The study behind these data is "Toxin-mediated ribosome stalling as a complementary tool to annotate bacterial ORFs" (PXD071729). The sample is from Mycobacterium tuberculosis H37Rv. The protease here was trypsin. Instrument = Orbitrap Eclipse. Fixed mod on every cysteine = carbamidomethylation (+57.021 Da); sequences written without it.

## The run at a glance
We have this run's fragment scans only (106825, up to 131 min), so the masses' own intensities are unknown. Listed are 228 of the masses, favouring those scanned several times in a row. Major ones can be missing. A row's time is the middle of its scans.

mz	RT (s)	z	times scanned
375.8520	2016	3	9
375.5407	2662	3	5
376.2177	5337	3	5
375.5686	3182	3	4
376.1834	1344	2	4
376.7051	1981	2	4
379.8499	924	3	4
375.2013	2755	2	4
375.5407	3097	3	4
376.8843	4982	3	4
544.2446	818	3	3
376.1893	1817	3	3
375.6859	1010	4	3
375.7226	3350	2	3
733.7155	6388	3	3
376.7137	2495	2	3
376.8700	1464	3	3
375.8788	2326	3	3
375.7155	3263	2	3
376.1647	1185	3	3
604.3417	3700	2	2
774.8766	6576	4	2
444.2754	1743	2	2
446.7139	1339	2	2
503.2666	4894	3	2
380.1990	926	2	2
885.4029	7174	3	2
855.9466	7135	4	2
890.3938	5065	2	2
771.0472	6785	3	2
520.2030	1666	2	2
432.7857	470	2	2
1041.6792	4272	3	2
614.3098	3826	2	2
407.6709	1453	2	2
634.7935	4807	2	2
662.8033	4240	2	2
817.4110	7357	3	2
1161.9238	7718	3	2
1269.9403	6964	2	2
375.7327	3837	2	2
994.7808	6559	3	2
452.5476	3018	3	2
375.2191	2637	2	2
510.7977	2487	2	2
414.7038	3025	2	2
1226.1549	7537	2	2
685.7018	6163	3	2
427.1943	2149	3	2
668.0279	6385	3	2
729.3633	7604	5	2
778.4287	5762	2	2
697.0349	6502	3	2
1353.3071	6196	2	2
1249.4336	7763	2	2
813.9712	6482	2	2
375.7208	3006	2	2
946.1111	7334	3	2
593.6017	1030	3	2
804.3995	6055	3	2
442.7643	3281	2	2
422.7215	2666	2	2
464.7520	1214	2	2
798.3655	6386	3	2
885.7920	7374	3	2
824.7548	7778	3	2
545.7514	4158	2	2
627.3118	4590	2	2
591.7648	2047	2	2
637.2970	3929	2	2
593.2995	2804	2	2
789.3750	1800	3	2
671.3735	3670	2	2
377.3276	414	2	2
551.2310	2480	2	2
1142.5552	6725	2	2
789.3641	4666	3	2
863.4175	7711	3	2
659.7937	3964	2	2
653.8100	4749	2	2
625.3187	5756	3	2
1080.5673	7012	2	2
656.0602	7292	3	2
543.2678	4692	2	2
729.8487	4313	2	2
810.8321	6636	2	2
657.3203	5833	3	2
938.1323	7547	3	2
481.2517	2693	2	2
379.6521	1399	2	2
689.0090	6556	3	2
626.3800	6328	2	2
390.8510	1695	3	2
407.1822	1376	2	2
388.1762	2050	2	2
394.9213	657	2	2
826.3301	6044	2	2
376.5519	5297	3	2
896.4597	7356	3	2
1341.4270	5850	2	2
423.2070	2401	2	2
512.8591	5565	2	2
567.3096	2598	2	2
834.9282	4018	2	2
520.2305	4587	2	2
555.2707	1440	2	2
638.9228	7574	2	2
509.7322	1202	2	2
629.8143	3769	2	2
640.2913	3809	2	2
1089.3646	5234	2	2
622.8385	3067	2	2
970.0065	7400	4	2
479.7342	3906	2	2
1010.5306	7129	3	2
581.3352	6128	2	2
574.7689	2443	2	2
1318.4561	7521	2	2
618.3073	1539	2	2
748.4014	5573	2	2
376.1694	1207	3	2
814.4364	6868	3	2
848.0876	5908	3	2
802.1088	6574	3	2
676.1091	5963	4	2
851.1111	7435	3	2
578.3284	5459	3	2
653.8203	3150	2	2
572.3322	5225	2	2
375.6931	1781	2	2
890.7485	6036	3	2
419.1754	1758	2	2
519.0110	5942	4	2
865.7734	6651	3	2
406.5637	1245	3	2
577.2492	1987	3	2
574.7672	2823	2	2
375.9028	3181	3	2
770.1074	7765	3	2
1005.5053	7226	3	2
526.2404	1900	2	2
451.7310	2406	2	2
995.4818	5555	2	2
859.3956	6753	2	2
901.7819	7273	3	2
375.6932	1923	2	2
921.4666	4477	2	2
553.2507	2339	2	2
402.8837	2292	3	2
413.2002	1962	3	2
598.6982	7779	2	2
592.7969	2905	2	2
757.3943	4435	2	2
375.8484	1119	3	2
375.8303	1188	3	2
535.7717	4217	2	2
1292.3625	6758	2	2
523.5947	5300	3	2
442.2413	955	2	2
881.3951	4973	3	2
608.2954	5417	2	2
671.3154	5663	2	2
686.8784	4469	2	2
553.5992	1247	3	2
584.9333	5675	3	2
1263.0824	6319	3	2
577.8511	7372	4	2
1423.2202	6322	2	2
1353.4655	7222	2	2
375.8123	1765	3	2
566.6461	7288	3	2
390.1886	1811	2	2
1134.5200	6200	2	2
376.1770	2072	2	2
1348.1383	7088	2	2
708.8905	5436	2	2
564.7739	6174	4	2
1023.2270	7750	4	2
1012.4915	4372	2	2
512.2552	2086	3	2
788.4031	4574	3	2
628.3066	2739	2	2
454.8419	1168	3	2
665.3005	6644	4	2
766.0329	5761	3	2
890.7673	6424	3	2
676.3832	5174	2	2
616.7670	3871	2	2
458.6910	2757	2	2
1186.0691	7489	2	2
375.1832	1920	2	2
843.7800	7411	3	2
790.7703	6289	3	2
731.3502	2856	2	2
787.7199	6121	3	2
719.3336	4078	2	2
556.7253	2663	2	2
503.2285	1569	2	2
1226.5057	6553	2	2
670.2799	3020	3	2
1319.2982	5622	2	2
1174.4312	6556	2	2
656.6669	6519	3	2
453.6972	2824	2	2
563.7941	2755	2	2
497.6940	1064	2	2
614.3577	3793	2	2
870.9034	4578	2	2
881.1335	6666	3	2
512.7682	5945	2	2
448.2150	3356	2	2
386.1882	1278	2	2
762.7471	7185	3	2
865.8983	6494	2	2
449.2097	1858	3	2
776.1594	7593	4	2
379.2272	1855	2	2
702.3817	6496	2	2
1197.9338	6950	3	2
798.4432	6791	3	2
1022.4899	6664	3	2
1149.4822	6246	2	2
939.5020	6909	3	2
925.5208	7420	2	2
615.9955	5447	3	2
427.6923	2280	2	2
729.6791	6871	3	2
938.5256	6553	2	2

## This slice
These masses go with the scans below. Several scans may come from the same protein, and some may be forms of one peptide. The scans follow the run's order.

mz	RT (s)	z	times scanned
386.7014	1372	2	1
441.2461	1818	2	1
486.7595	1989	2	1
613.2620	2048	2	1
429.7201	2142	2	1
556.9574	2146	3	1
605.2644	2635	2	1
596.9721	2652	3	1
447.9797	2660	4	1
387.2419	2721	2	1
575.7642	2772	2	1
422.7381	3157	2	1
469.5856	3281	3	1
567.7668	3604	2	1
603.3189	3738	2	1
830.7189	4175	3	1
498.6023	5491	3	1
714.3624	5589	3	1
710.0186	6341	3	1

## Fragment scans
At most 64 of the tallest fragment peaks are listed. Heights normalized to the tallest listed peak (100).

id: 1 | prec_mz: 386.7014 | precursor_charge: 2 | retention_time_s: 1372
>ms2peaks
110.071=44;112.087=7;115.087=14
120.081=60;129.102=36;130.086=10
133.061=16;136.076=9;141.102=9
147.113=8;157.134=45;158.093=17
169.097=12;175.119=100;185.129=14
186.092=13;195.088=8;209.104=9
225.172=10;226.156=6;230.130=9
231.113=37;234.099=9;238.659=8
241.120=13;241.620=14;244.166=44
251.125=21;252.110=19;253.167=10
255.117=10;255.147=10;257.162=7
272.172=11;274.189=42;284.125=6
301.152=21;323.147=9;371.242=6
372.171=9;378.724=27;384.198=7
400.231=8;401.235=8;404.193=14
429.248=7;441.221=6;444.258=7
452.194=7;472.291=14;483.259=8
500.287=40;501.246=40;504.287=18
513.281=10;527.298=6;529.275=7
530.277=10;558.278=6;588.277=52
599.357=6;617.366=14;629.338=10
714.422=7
Peak labels:
| m/z | ion |
|---|---|
| 112.087 | imm R-NH3 |
| 157.134 | a2 |
| 158.093 | y1-NH3 |
| 175.119 | y1 |
| 185.129 | b2 |
| 244.166 | a3 |
| 251.125 | y4++ |
| 404.193 | y3 |
| 483.259 | b5 |
| 501.246 | y4 |
| 588.277 | y5 |
First choice: ALSPNDR (98%)

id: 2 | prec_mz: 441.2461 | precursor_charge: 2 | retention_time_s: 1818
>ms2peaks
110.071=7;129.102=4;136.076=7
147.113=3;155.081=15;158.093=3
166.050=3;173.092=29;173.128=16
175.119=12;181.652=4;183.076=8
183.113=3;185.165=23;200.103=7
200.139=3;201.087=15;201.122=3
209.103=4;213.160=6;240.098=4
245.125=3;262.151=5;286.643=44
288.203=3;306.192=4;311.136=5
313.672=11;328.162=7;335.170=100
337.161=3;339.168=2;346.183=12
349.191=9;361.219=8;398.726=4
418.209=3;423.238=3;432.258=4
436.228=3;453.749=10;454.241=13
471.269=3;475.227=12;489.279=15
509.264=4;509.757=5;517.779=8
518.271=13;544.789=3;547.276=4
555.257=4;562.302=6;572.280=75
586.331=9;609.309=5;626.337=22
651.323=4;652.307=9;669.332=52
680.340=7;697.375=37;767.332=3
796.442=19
Peak labels:
| m/z | ion |
|---|---|
| 158.093 | y1-NH3 |
| 175.119 | y1 |
| 185.165 | a2 |
| 213.160 | b2 |
| 286.643 | y5++ |
| 335.170 | y6++ |
| 346.183 | y3 |
| 475.227 | y4 |
| 555.257 | y5-NH3 |
| 572.280 | y5 |
| 651.323 | y6-H2O |
| 652.307 | y6-NH3 |
| 669.332 | y6 |
First choice: IVPPEGNR (99%)
Probable co-eluting peptide: AEAQQVAHQVSR, 3+, precursor 441.90. Ions: b2 201.087, y2 262.151, y3 361.219, y4 489.279, y5 626.337, y6 697.375, y7 796.442

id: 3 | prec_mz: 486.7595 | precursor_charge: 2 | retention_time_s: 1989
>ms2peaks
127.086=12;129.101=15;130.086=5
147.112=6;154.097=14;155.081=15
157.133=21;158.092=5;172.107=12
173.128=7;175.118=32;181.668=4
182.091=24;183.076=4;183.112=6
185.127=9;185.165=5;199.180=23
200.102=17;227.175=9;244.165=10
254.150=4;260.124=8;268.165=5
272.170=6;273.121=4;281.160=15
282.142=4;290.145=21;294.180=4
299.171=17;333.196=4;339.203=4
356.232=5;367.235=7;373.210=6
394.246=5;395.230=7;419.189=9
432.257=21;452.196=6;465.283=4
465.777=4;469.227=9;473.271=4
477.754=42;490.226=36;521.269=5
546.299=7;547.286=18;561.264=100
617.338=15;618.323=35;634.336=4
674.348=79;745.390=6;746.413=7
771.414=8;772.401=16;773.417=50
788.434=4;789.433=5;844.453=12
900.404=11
Peak labels:
| m/z | ion |
|---|---|
| 157.133 | internal IA-CO |
| 158.092 | y1-NH3 |
| 172.107 | a2 |
| 175.118 | y1 |
| 182.091 | b2-H2O |
| 183.076 | b2-NH3 |
| 185.127 | internal IA |
| 200.102 | b2 |
| 273.121 | y2-NH3 |
| 281.160 | b3-H2O |
| 282.142 | b3-NH3 |
| 290.145 | y2 |
| 299.171 | b3 |
| 394.246 | b4-H2O |
| 395.230 | b4-NH3 |
| 419.189 | y3 |
| 465.283 | b5-H2O |
| 477.754 | p-H2O++ |
| 490.226 | y4 |
| 561.264 | y5 |
| 674.348 | y6 |
| 773.417 | y7 |
| 844.453 | y8 |
First choice: QAVIAAEDR (99%)

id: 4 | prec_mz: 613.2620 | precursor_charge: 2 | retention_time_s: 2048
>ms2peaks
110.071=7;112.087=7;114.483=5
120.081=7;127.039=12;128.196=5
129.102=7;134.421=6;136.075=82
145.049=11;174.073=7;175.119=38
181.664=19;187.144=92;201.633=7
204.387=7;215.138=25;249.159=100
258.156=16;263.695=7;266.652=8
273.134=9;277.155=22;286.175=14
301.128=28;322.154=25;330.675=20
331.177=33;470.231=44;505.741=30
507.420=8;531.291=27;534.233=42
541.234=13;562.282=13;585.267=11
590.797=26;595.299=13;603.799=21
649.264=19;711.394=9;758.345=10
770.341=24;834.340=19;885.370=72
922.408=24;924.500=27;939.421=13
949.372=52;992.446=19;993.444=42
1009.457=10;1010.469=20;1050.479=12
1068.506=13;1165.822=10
Peak labels:
| m/z | ion |
|---|---|
| 112.087 | imm R-NH3 |
| 136.075 | imm Y |
| 175.119 | y1 |
| 249.159 | a2 |
| 258.156 | y2-CH4SO |
| 277.155 | b2 |
| 322.154 | y2 |
| 534.233 | y4 |
| 649.264 | y5 |
| 770.341 | y7-CH4SO |
| 834.340 | y7 |
| 885.370 | y8-CH4SO |
| 949.372 | y8 |
First choice: YLDGQDPDM[Oxidation]R (99%)

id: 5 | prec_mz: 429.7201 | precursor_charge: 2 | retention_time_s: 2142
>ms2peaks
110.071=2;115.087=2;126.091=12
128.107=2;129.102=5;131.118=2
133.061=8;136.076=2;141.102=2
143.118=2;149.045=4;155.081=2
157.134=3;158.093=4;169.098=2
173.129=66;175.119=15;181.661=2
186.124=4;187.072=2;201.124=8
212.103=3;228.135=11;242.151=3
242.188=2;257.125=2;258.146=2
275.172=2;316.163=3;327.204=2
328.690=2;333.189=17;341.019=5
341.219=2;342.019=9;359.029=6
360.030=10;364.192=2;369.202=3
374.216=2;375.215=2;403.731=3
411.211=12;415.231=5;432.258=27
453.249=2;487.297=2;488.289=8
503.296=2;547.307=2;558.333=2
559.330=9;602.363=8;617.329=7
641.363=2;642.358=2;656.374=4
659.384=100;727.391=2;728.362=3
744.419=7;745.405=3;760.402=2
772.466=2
Peak labels:
| m/z | ion |
|---|---|
| 158.093 | y1-NH3 |
| 175.119 | y1 |
| 328.690 | y6++ |
| 488.289 | y4 |
| 559.330 | y5 |
| 656.374 | y6 |
First choice: SDPADVVR (70%)

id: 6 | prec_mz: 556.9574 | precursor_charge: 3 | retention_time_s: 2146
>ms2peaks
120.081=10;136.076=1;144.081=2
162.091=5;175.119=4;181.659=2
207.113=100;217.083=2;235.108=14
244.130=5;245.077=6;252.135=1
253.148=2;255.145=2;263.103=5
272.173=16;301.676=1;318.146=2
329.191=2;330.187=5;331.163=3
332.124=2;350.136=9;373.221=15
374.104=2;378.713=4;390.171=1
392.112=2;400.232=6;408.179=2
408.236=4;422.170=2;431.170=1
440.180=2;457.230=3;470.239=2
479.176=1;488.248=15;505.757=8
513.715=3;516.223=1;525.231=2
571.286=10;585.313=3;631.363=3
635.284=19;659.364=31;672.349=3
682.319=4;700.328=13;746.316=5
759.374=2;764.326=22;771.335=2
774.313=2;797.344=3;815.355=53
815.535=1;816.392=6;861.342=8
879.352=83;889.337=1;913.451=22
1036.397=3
Peak labels:
| m/z | ion |
|---|---|
| 175.119 | y1 |
| 253.148 | b5++ |
| 301.676 | b6++ |
| 330.187 | b7++ |
| 378.713 | b8++ |
| 400.232 | y4 |
| 408.236 | b4 |
| 457.230 | y10++ |
| 505.757 | y11++ |
| 571.286 | b13++ |
| 585.313 | y6 |
| 659.364 | b7 |
| 672.349 | y7 |
| 759.374 | y8 |
| 816.392 | y9 |
| 913.451 | y10 |
First choice: RPPGPPGPPGSSGQPAGR (99%)
Probable co-eluting peptide: SFDEM[Oxidation]DTPR, 2+, precursor 557.23. Ions: b2 235.108, y2 272.173, b3 350.136, y3 373.221, b4 479.176, y4 488.248, y5 635.284, y6 764.326, y7 879.352

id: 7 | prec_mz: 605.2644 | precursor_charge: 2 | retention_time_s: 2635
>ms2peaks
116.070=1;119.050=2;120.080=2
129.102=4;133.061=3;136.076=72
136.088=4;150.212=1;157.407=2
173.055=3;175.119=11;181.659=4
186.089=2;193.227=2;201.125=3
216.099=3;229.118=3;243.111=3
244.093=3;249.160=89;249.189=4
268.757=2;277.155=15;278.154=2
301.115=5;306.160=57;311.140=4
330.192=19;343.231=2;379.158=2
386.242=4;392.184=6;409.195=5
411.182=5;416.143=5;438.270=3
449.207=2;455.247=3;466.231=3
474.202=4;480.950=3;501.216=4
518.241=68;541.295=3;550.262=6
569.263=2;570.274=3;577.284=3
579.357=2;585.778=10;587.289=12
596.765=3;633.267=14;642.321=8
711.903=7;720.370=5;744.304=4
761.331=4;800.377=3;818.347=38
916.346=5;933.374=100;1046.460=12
Against scan 4, the neutral mass is about 16.00 Da lighter. The peaks in common include scan 4's b2 and y1. Moved by the same mass: scan 4's y2 to 306.160, y4 to 518.241, y5 to 633.267, y7 to 818.347, y8 to 933.374.
Peak labels:
| m/z | ion |
|---|---|
| 136.076 | imm Y |
| 173.055 | internal DG |
| 175.119 | y1 |
| 186.089 | internal GQ |
| 201.125 | internal LD-CO |
| 216.099 | internal QD-CO |
| 229.118 | internal LD |
| 244.093 | internal QD |
| 249.160 | a2 |
| 277.155 | b2 |
| 301.115 | internal DGQ |
| 306.160 | y2 |
| 392.184 | b3 |
| 416.143 | internal DGQD |
| 449.207 | b4 |
| 501.216 | y4-NH3 |
| 518.241 | y4 |
| 633.267 | y5 |
| 744.304 | y6-NH3 |
| 761.331 | y6 |
| 818.347 | y7 |
| 916.346 | y8-NH3 |
| 933.374 | y8 |
| 1046.460 | y9 |
First choice: YLDGQDPDMR (99%)

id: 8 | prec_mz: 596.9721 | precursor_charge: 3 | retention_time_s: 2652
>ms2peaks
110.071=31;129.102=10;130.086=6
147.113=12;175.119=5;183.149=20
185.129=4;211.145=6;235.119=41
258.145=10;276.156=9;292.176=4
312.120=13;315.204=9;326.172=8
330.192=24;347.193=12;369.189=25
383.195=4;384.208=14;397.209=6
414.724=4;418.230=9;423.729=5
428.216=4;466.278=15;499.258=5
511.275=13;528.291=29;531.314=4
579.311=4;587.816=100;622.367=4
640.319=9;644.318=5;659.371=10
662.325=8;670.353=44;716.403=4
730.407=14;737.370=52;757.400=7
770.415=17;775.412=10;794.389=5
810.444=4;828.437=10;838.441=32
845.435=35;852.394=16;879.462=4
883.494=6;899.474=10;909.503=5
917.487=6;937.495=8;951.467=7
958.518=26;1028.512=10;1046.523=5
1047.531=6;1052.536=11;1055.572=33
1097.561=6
Peak labels:
| m/z | ion |
|---|---|
| 110.071 | imm H |
| 175.119 | y1 |
| 326.172 | internal LDP |
| 369.189 | y7++ |
| 383.195 | internal DPAV |
| 384.208 | b7++ |
| 397.209 | internal LDPA |
| 511.275 | y5 |
| 640.319 | y6 |
| 670.353 | b6 |
| 737.370 | y7 |
| 810.444 | a8 |
| 838.441 | b8 |
| 852.394 | y8 |
| 951.467 | y9 |
| 1052.536 | b10 |
First choice: RPSTLDPAVDPEGAHAR (99%)
Probable co-eluting peptide: HPIDAGALAAEK, 2+, precursor 596.82. Ions: y1 147.113, b2 235.119, y2 276.156, y3 347.193, y4 418.230, y5 531.314, y7 659.371, b7 662.325, y8 730.407, b8 775.412, y9 845.435, b10 917.487, y10 958.518, b11 1046.523, y11 1055.572

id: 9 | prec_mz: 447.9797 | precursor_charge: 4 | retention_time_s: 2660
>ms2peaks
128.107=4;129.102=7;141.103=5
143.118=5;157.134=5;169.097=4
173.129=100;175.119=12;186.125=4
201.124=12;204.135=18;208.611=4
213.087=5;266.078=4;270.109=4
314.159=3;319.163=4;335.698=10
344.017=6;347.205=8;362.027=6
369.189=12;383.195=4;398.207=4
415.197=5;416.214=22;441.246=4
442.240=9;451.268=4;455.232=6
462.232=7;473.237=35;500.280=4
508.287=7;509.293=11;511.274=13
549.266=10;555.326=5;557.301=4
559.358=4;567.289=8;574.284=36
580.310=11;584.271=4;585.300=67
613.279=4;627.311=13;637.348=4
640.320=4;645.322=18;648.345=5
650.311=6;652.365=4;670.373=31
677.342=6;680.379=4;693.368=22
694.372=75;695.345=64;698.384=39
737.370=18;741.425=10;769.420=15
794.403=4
Same neutral mass as scan 8, in a different charge state and at about the same time. The peaks in common include that scan's y1, y5, y6, y7 and y7++.
Peak labels:
| m/z | ion |
|---|---|
| 175.119 | y1 |
| 369.189 | y7++ |
| 442.240 | b4 |
| 511.274 | y5 |
| 555.326 | b5 |
| 640.320 | y6 |
| 737.370 | y7 |
First choice: RPSTLDPAVDPEGAHAR (90%)

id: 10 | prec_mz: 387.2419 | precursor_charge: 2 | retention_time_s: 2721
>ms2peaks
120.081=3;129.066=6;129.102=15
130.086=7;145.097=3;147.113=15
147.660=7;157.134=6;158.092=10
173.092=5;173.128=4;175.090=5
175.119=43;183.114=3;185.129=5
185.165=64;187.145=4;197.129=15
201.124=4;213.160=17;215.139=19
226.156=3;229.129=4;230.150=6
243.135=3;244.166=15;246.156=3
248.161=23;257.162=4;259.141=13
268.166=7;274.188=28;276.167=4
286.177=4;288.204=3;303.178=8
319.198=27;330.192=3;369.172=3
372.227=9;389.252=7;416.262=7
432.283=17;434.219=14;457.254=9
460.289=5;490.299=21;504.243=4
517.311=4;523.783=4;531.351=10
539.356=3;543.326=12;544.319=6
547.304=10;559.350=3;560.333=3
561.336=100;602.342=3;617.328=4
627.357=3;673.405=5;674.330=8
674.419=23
Peak labels:
| m/z | ion |
|---|---|
| 129.102 | y1-H2O |
| 130.086 | y1-NH3 |
| 147.113 | y1 |
| 215.139 | a2 |
| 230.150 | y2-H2O |
| 243.135 | b2 |
| 248.161 | y2 |
| 319.198 | y3 |
| 432.283 | y4 |
| 531.351 | y5 |
First choice: ELVIATK (98%)

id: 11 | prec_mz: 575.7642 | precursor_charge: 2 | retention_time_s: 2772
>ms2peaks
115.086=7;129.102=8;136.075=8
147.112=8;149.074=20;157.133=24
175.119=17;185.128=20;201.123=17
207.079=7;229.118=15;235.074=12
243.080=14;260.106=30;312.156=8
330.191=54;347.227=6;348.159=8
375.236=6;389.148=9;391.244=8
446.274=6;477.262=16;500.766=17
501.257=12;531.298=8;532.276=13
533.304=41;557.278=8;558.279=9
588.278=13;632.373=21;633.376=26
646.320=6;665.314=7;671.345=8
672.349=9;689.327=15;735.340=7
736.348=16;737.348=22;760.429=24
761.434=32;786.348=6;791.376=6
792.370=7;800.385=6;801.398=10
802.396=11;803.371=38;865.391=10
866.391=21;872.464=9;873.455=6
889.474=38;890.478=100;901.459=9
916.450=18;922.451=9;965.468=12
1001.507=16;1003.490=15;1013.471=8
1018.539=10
Peak labels:
| m/z | ion |
|---|---|
| 136.075 | imm Y |
| 175.119 | y1 |
| 207.079 | a2 |
| 235.074 | b2 |
| 348.159 | b3 |
| 588.278 | y4 |
| 689.327 | y5 |
| 786.348 | y6-NH3 |
| 803.371 | y6 |
| 916.450 | y7 |
| 1003.490 | y8 |
First choice: M[Oxidation]SLNTSYYR (99%)
Probable co-eluting peptide: MQEQVSASLR, 2+, precursor 574.79. Ions: b2 260.106, y3 375.236, b3 389.148, y4 446.274, y5 533.304, y6 632.373, y7 760.429, y8 889.474

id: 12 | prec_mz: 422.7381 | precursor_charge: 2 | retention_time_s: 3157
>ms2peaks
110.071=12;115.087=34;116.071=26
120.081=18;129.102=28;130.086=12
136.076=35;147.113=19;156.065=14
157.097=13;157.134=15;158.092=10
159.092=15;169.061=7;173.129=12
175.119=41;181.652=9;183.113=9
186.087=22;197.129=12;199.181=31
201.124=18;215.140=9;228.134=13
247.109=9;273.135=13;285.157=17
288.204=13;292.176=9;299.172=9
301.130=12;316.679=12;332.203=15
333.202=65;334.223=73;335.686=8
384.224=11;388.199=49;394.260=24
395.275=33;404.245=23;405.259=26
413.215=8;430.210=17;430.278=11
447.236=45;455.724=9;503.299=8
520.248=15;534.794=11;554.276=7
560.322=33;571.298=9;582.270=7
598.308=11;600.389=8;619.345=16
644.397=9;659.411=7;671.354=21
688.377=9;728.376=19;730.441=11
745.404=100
Peak labels:
| m/z | ion |
|---|---|
| 129.102 | a2 |
| 130.086 | y1-NH3 |
| 147.113 | y1 |
| 157.097 | b2 |
| 159.092 | imm W |
| 285.157 | b3 |
| 299.172 | internal GQI |
| 413.215 | internal GQIN |
| 430.210 | y3-NH3 |
| 447.236 | y3 |
| 560.322 | y4 |
| 671.354 | y5-NH3 |
| 688.377 | y5 |
| 728.376 | y6-NH3 |
| 745.404 | y6 |
First choice: VGQINWK (99%)

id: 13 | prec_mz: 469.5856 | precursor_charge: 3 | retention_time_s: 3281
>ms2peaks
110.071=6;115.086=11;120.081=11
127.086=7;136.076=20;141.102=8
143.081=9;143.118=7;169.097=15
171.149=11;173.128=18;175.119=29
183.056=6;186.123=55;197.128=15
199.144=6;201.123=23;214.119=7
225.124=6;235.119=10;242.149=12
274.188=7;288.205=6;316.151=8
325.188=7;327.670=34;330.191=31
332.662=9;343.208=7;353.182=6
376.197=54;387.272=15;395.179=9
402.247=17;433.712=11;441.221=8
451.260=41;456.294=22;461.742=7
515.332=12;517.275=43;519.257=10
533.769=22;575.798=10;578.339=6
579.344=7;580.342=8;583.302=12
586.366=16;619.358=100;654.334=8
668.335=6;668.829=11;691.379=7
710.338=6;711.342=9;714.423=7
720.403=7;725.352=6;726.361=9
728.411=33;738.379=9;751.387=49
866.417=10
Peak labels:
| m/z | ion |
|---|---|
| 110.071 | imm H |
| 115.086 | a2 |
| 143.081 | b2 |
| 175.119 | y1 |
| 242.149 | b3 |
| 274.188 | y2 |
| 316.151 | internal SID |
| 327.670 | y6++ |
| 376.197 | y7++ |
| 402.247 | y4 |
| 433.712 | y8++ |
| 517.275 | y5 |
| 533.769 | y10++ |
| 583.302 | y11++ |
| 654.334 | y6 |
| 751.387 | y7 |
| 866.417 | y8 |
First choice: AAVVSIDPHN[Deamidated]GAVR (99%)

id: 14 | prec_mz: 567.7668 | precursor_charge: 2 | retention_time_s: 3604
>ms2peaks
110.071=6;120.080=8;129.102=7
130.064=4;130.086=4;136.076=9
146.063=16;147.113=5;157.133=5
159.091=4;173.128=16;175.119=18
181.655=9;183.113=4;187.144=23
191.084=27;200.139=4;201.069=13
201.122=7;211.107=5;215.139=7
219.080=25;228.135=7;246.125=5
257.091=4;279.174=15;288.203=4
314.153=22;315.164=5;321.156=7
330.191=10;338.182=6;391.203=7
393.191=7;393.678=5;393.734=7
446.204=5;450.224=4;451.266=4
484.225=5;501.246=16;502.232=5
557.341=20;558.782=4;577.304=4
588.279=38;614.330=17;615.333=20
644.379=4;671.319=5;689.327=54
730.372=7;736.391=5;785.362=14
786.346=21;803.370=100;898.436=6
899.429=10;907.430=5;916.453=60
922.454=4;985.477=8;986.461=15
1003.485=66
Against scan 11, this peptide measures about 15.99 Da lighter. Shared peaks include scan 11's y1, y4, y5, y6, y7 and y8. Shifted by that mass: scan 11's b2 to 219.080.
Peak labels:
| m/z | ion |
|---|---|
| 136.076 | imm Y |
| 173.128 | internal SL-CO |
| 175.119 | y1 |
| 183.113 | internal SL-H2O |
| 191.084 | a2 |
| 200.139 | internal LN-CO |
| 201.069 | b2-H2O |
| 201.122 | internal SL |
| 219.080 | b2 |
| 228.135 | internal LN |
| 314.153 | b3-H2O |
| 321.156 | y2-NH3 |
| 338.182 | y2 |
| 393.678 | y6-NH3++ |
| 446.204 | b4 |
| 484.225 | y3-NH3 |
| 501.246 | y3 |
| 588.279 | y4 |
| 671.319 | y5-H2O |
| 689.327 | y5 |
| 785.362 | y6-H2O |
| 786.346 | y6-NH3 |
| 803.370 | y6 |
| 898.436 | y7-H2O |
| 899.429 | y7-NH3 |
| 916.453 | y7 |
| 985.477 | y8-H2O |
| 986.461 | y8-NH3 |
| 1003.485 | y8 |
First choice: MSLNTSYYR (99%)

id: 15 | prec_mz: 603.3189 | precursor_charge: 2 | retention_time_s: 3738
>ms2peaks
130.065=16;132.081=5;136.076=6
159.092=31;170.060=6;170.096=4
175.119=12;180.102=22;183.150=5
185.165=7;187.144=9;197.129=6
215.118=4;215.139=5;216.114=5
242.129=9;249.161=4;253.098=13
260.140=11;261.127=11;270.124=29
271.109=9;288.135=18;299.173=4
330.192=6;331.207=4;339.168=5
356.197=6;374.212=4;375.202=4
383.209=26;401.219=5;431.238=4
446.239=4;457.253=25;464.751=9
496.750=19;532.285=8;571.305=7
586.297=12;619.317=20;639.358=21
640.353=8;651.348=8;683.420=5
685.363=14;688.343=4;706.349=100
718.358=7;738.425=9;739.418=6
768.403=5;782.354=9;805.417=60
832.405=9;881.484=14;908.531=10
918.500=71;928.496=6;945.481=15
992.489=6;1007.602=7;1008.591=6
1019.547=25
Peak labels:
| m/z | ion |
|---|---|
| 159.092 | imm W |
| 175.119 | y1 |
| 187.144 | internal TL-CO |
| 197.129 | internal TL-H2O |
| 215.139 | internal TL |
| 260.140 | a2 |
| 270.124 | b2-H2O |
| 288.135 | b2 |
| 383.209 | b3-H2O |
| 401.219 | b3 |
| 431.238 | y3 |
| 532.285 | y4 |
| 619.317 | y5 |
| 688.343 | y6-H2O |
| 706.349 | y6 |
| 805.417 | y7 |
| 918.500 | y8 |
| 1019.547 | y9 |
First choice: WTLVSSTQQR (99%)
Probable co-eluting peptide: LM[Oxidation]LM[Oxidation]VEPGAGR, 2+, precursor 603.31. Ions: b2 261.127, b3 374.212, y5 457.253, y6 586.297, y7 685.363, y9 945.481

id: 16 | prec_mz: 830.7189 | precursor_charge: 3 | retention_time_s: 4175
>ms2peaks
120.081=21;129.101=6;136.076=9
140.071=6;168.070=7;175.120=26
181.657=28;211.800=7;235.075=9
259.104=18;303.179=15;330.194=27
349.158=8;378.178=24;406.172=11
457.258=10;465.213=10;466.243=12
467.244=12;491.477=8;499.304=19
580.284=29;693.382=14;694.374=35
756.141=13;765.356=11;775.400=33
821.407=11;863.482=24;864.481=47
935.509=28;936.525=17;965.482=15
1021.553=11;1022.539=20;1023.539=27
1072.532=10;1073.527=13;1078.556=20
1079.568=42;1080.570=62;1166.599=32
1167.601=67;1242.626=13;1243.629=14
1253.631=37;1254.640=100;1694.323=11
Peak labels: none made
First choice: none found

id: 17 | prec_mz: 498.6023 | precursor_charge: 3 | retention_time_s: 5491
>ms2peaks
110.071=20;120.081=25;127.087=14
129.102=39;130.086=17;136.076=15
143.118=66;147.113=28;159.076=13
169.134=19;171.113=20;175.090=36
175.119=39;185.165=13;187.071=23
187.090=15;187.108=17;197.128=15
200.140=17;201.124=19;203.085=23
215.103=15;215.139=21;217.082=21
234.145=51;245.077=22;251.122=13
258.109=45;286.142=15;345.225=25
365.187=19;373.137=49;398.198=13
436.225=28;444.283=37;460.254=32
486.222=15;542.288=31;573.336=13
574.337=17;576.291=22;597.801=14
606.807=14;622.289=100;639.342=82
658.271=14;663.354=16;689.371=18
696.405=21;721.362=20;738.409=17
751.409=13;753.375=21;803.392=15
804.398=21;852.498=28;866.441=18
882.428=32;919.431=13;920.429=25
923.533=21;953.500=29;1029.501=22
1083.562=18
Peak labels:
| m/z | ion |
|---|---|
| 110.071 | imm H |
| 175.119 | y1 |
| 187.108 | a2 |
| 215.103 | b2 |
| 542.288 | y4 |
| 639.342 | y5 |
| 738.409 | y6 |
| 953.500 | y8 |
| 1083.562 | b10 |
First choice: VDVNLSQVPMHVR (99%)
Probable co-eluting peptide: DEQIGDLVGEAMSK, 3+, precursor 497.91. Ions: y1 147.113, y2 234.145, b2 245.077, y3 365.187, b3 373.137, y4 436.225, b4 486.222, y6 622.289, b6 658.271

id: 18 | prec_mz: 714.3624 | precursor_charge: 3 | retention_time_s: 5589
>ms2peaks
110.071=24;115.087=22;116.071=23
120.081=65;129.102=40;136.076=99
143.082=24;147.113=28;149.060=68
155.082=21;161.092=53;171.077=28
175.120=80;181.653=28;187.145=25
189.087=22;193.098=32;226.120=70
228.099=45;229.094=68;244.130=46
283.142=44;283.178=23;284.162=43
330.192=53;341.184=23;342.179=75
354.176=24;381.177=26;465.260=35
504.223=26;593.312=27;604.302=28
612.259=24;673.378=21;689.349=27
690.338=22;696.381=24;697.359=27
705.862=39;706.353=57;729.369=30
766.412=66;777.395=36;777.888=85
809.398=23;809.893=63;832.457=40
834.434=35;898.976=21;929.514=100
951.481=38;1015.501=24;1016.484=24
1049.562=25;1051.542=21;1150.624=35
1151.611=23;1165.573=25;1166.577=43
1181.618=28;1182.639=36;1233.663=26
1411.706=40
Peak labels:
| m/z | ion |
|---|---|
| 120.081 | imm F |
| 129.102 | y1-H2O |
| 136.076 | imm Y |
| 147.113 | y1 |
| 229.094 | b2 |
| 342.179 | b3 |
| 766.412 | y6 |
| 1016.484 | b10 |
| 1049.562 | y9-H2O |
| 1181.618 | y11 |
First choice: NNLFGGDLQGGSTITQQYVK selected as M+1 (85%)

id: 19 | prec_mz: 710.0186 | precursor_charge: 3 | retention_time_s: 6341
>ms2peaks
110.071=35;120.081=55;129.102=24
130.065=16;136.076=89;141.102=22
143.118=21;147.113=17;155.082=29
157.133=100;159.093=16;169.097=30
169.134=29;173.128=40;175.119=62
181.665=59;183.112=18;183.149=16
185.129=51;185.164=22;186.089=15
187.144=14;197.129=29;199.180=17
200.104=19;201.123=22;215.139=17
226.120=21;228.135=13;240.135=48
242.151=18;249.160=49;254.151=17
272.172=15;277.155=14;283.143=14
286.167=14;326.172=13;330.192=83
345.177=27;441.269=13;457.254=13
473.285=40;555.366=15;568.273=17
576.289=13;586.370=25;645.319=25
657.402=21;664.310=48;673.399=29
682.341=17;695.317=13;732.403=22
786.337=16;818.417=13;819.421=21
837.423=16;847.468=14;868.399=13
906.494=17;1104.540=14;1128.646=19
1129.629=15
Peak labels: none made
First choice: no confident match

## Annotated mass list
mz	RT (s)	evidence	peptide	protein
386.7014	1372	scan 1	ALSPNDR	ponA1
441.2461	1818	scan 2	IVPPEGNR	ponA1
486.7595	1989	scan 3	QAVIAAEDR	ponA1
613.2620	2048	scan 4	YLDGQDPDM[Oxidation]R	ponA1
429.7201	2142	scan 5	SDPADVVR (uncertain)	Probable short-chain dehydrogenase/reductase (O53324), if the peptide is right
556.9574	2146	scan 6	RPPGPPGPPGSSGQPAGR	ponA1
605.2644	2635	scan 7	YLDGQDPDMR	ponA1
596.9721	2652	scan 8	RPSTLDPAVDPEGAHAR	ponA1
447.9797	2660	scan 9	RPSTLDPAVDPEGAHAR	ponA1
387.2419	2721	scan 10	ELVIATK	ponA1
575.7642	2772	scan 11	M[Oxidation]SLNTSYYR	ponA1
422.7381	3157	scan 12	VGQINWK	ponA1
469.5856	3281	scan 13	AAVVSIDPHN[Deamidated]GAVR	ponA1
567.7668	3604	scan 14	MSLNTSYYR	ponA1
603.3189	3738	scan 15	WTLVSSTQQR	Conserved protein (I6X9Y7)
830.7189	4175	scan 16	unknown	-
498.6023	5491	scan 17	VDVNLSQVPMHVR	ponA1
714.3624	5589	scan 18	NNLFGGDLQGGSTITQQYVK selected as M+1	ponA1
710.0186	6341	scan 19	unknown	-

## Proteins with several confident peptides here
- Scans 1, 2, 3, 4, 6, 7, 8, 9, 10, 11, 12, 13, 14, 17 and 18: 12 peptides of Penicillin-binding protein 1A (ponA1, P71707). These scans cover residues 97-114, 125-131, 186-215, 234-253, 273-279, 335-351, 364-370, 442-465 and 539-547 of its 820 residues.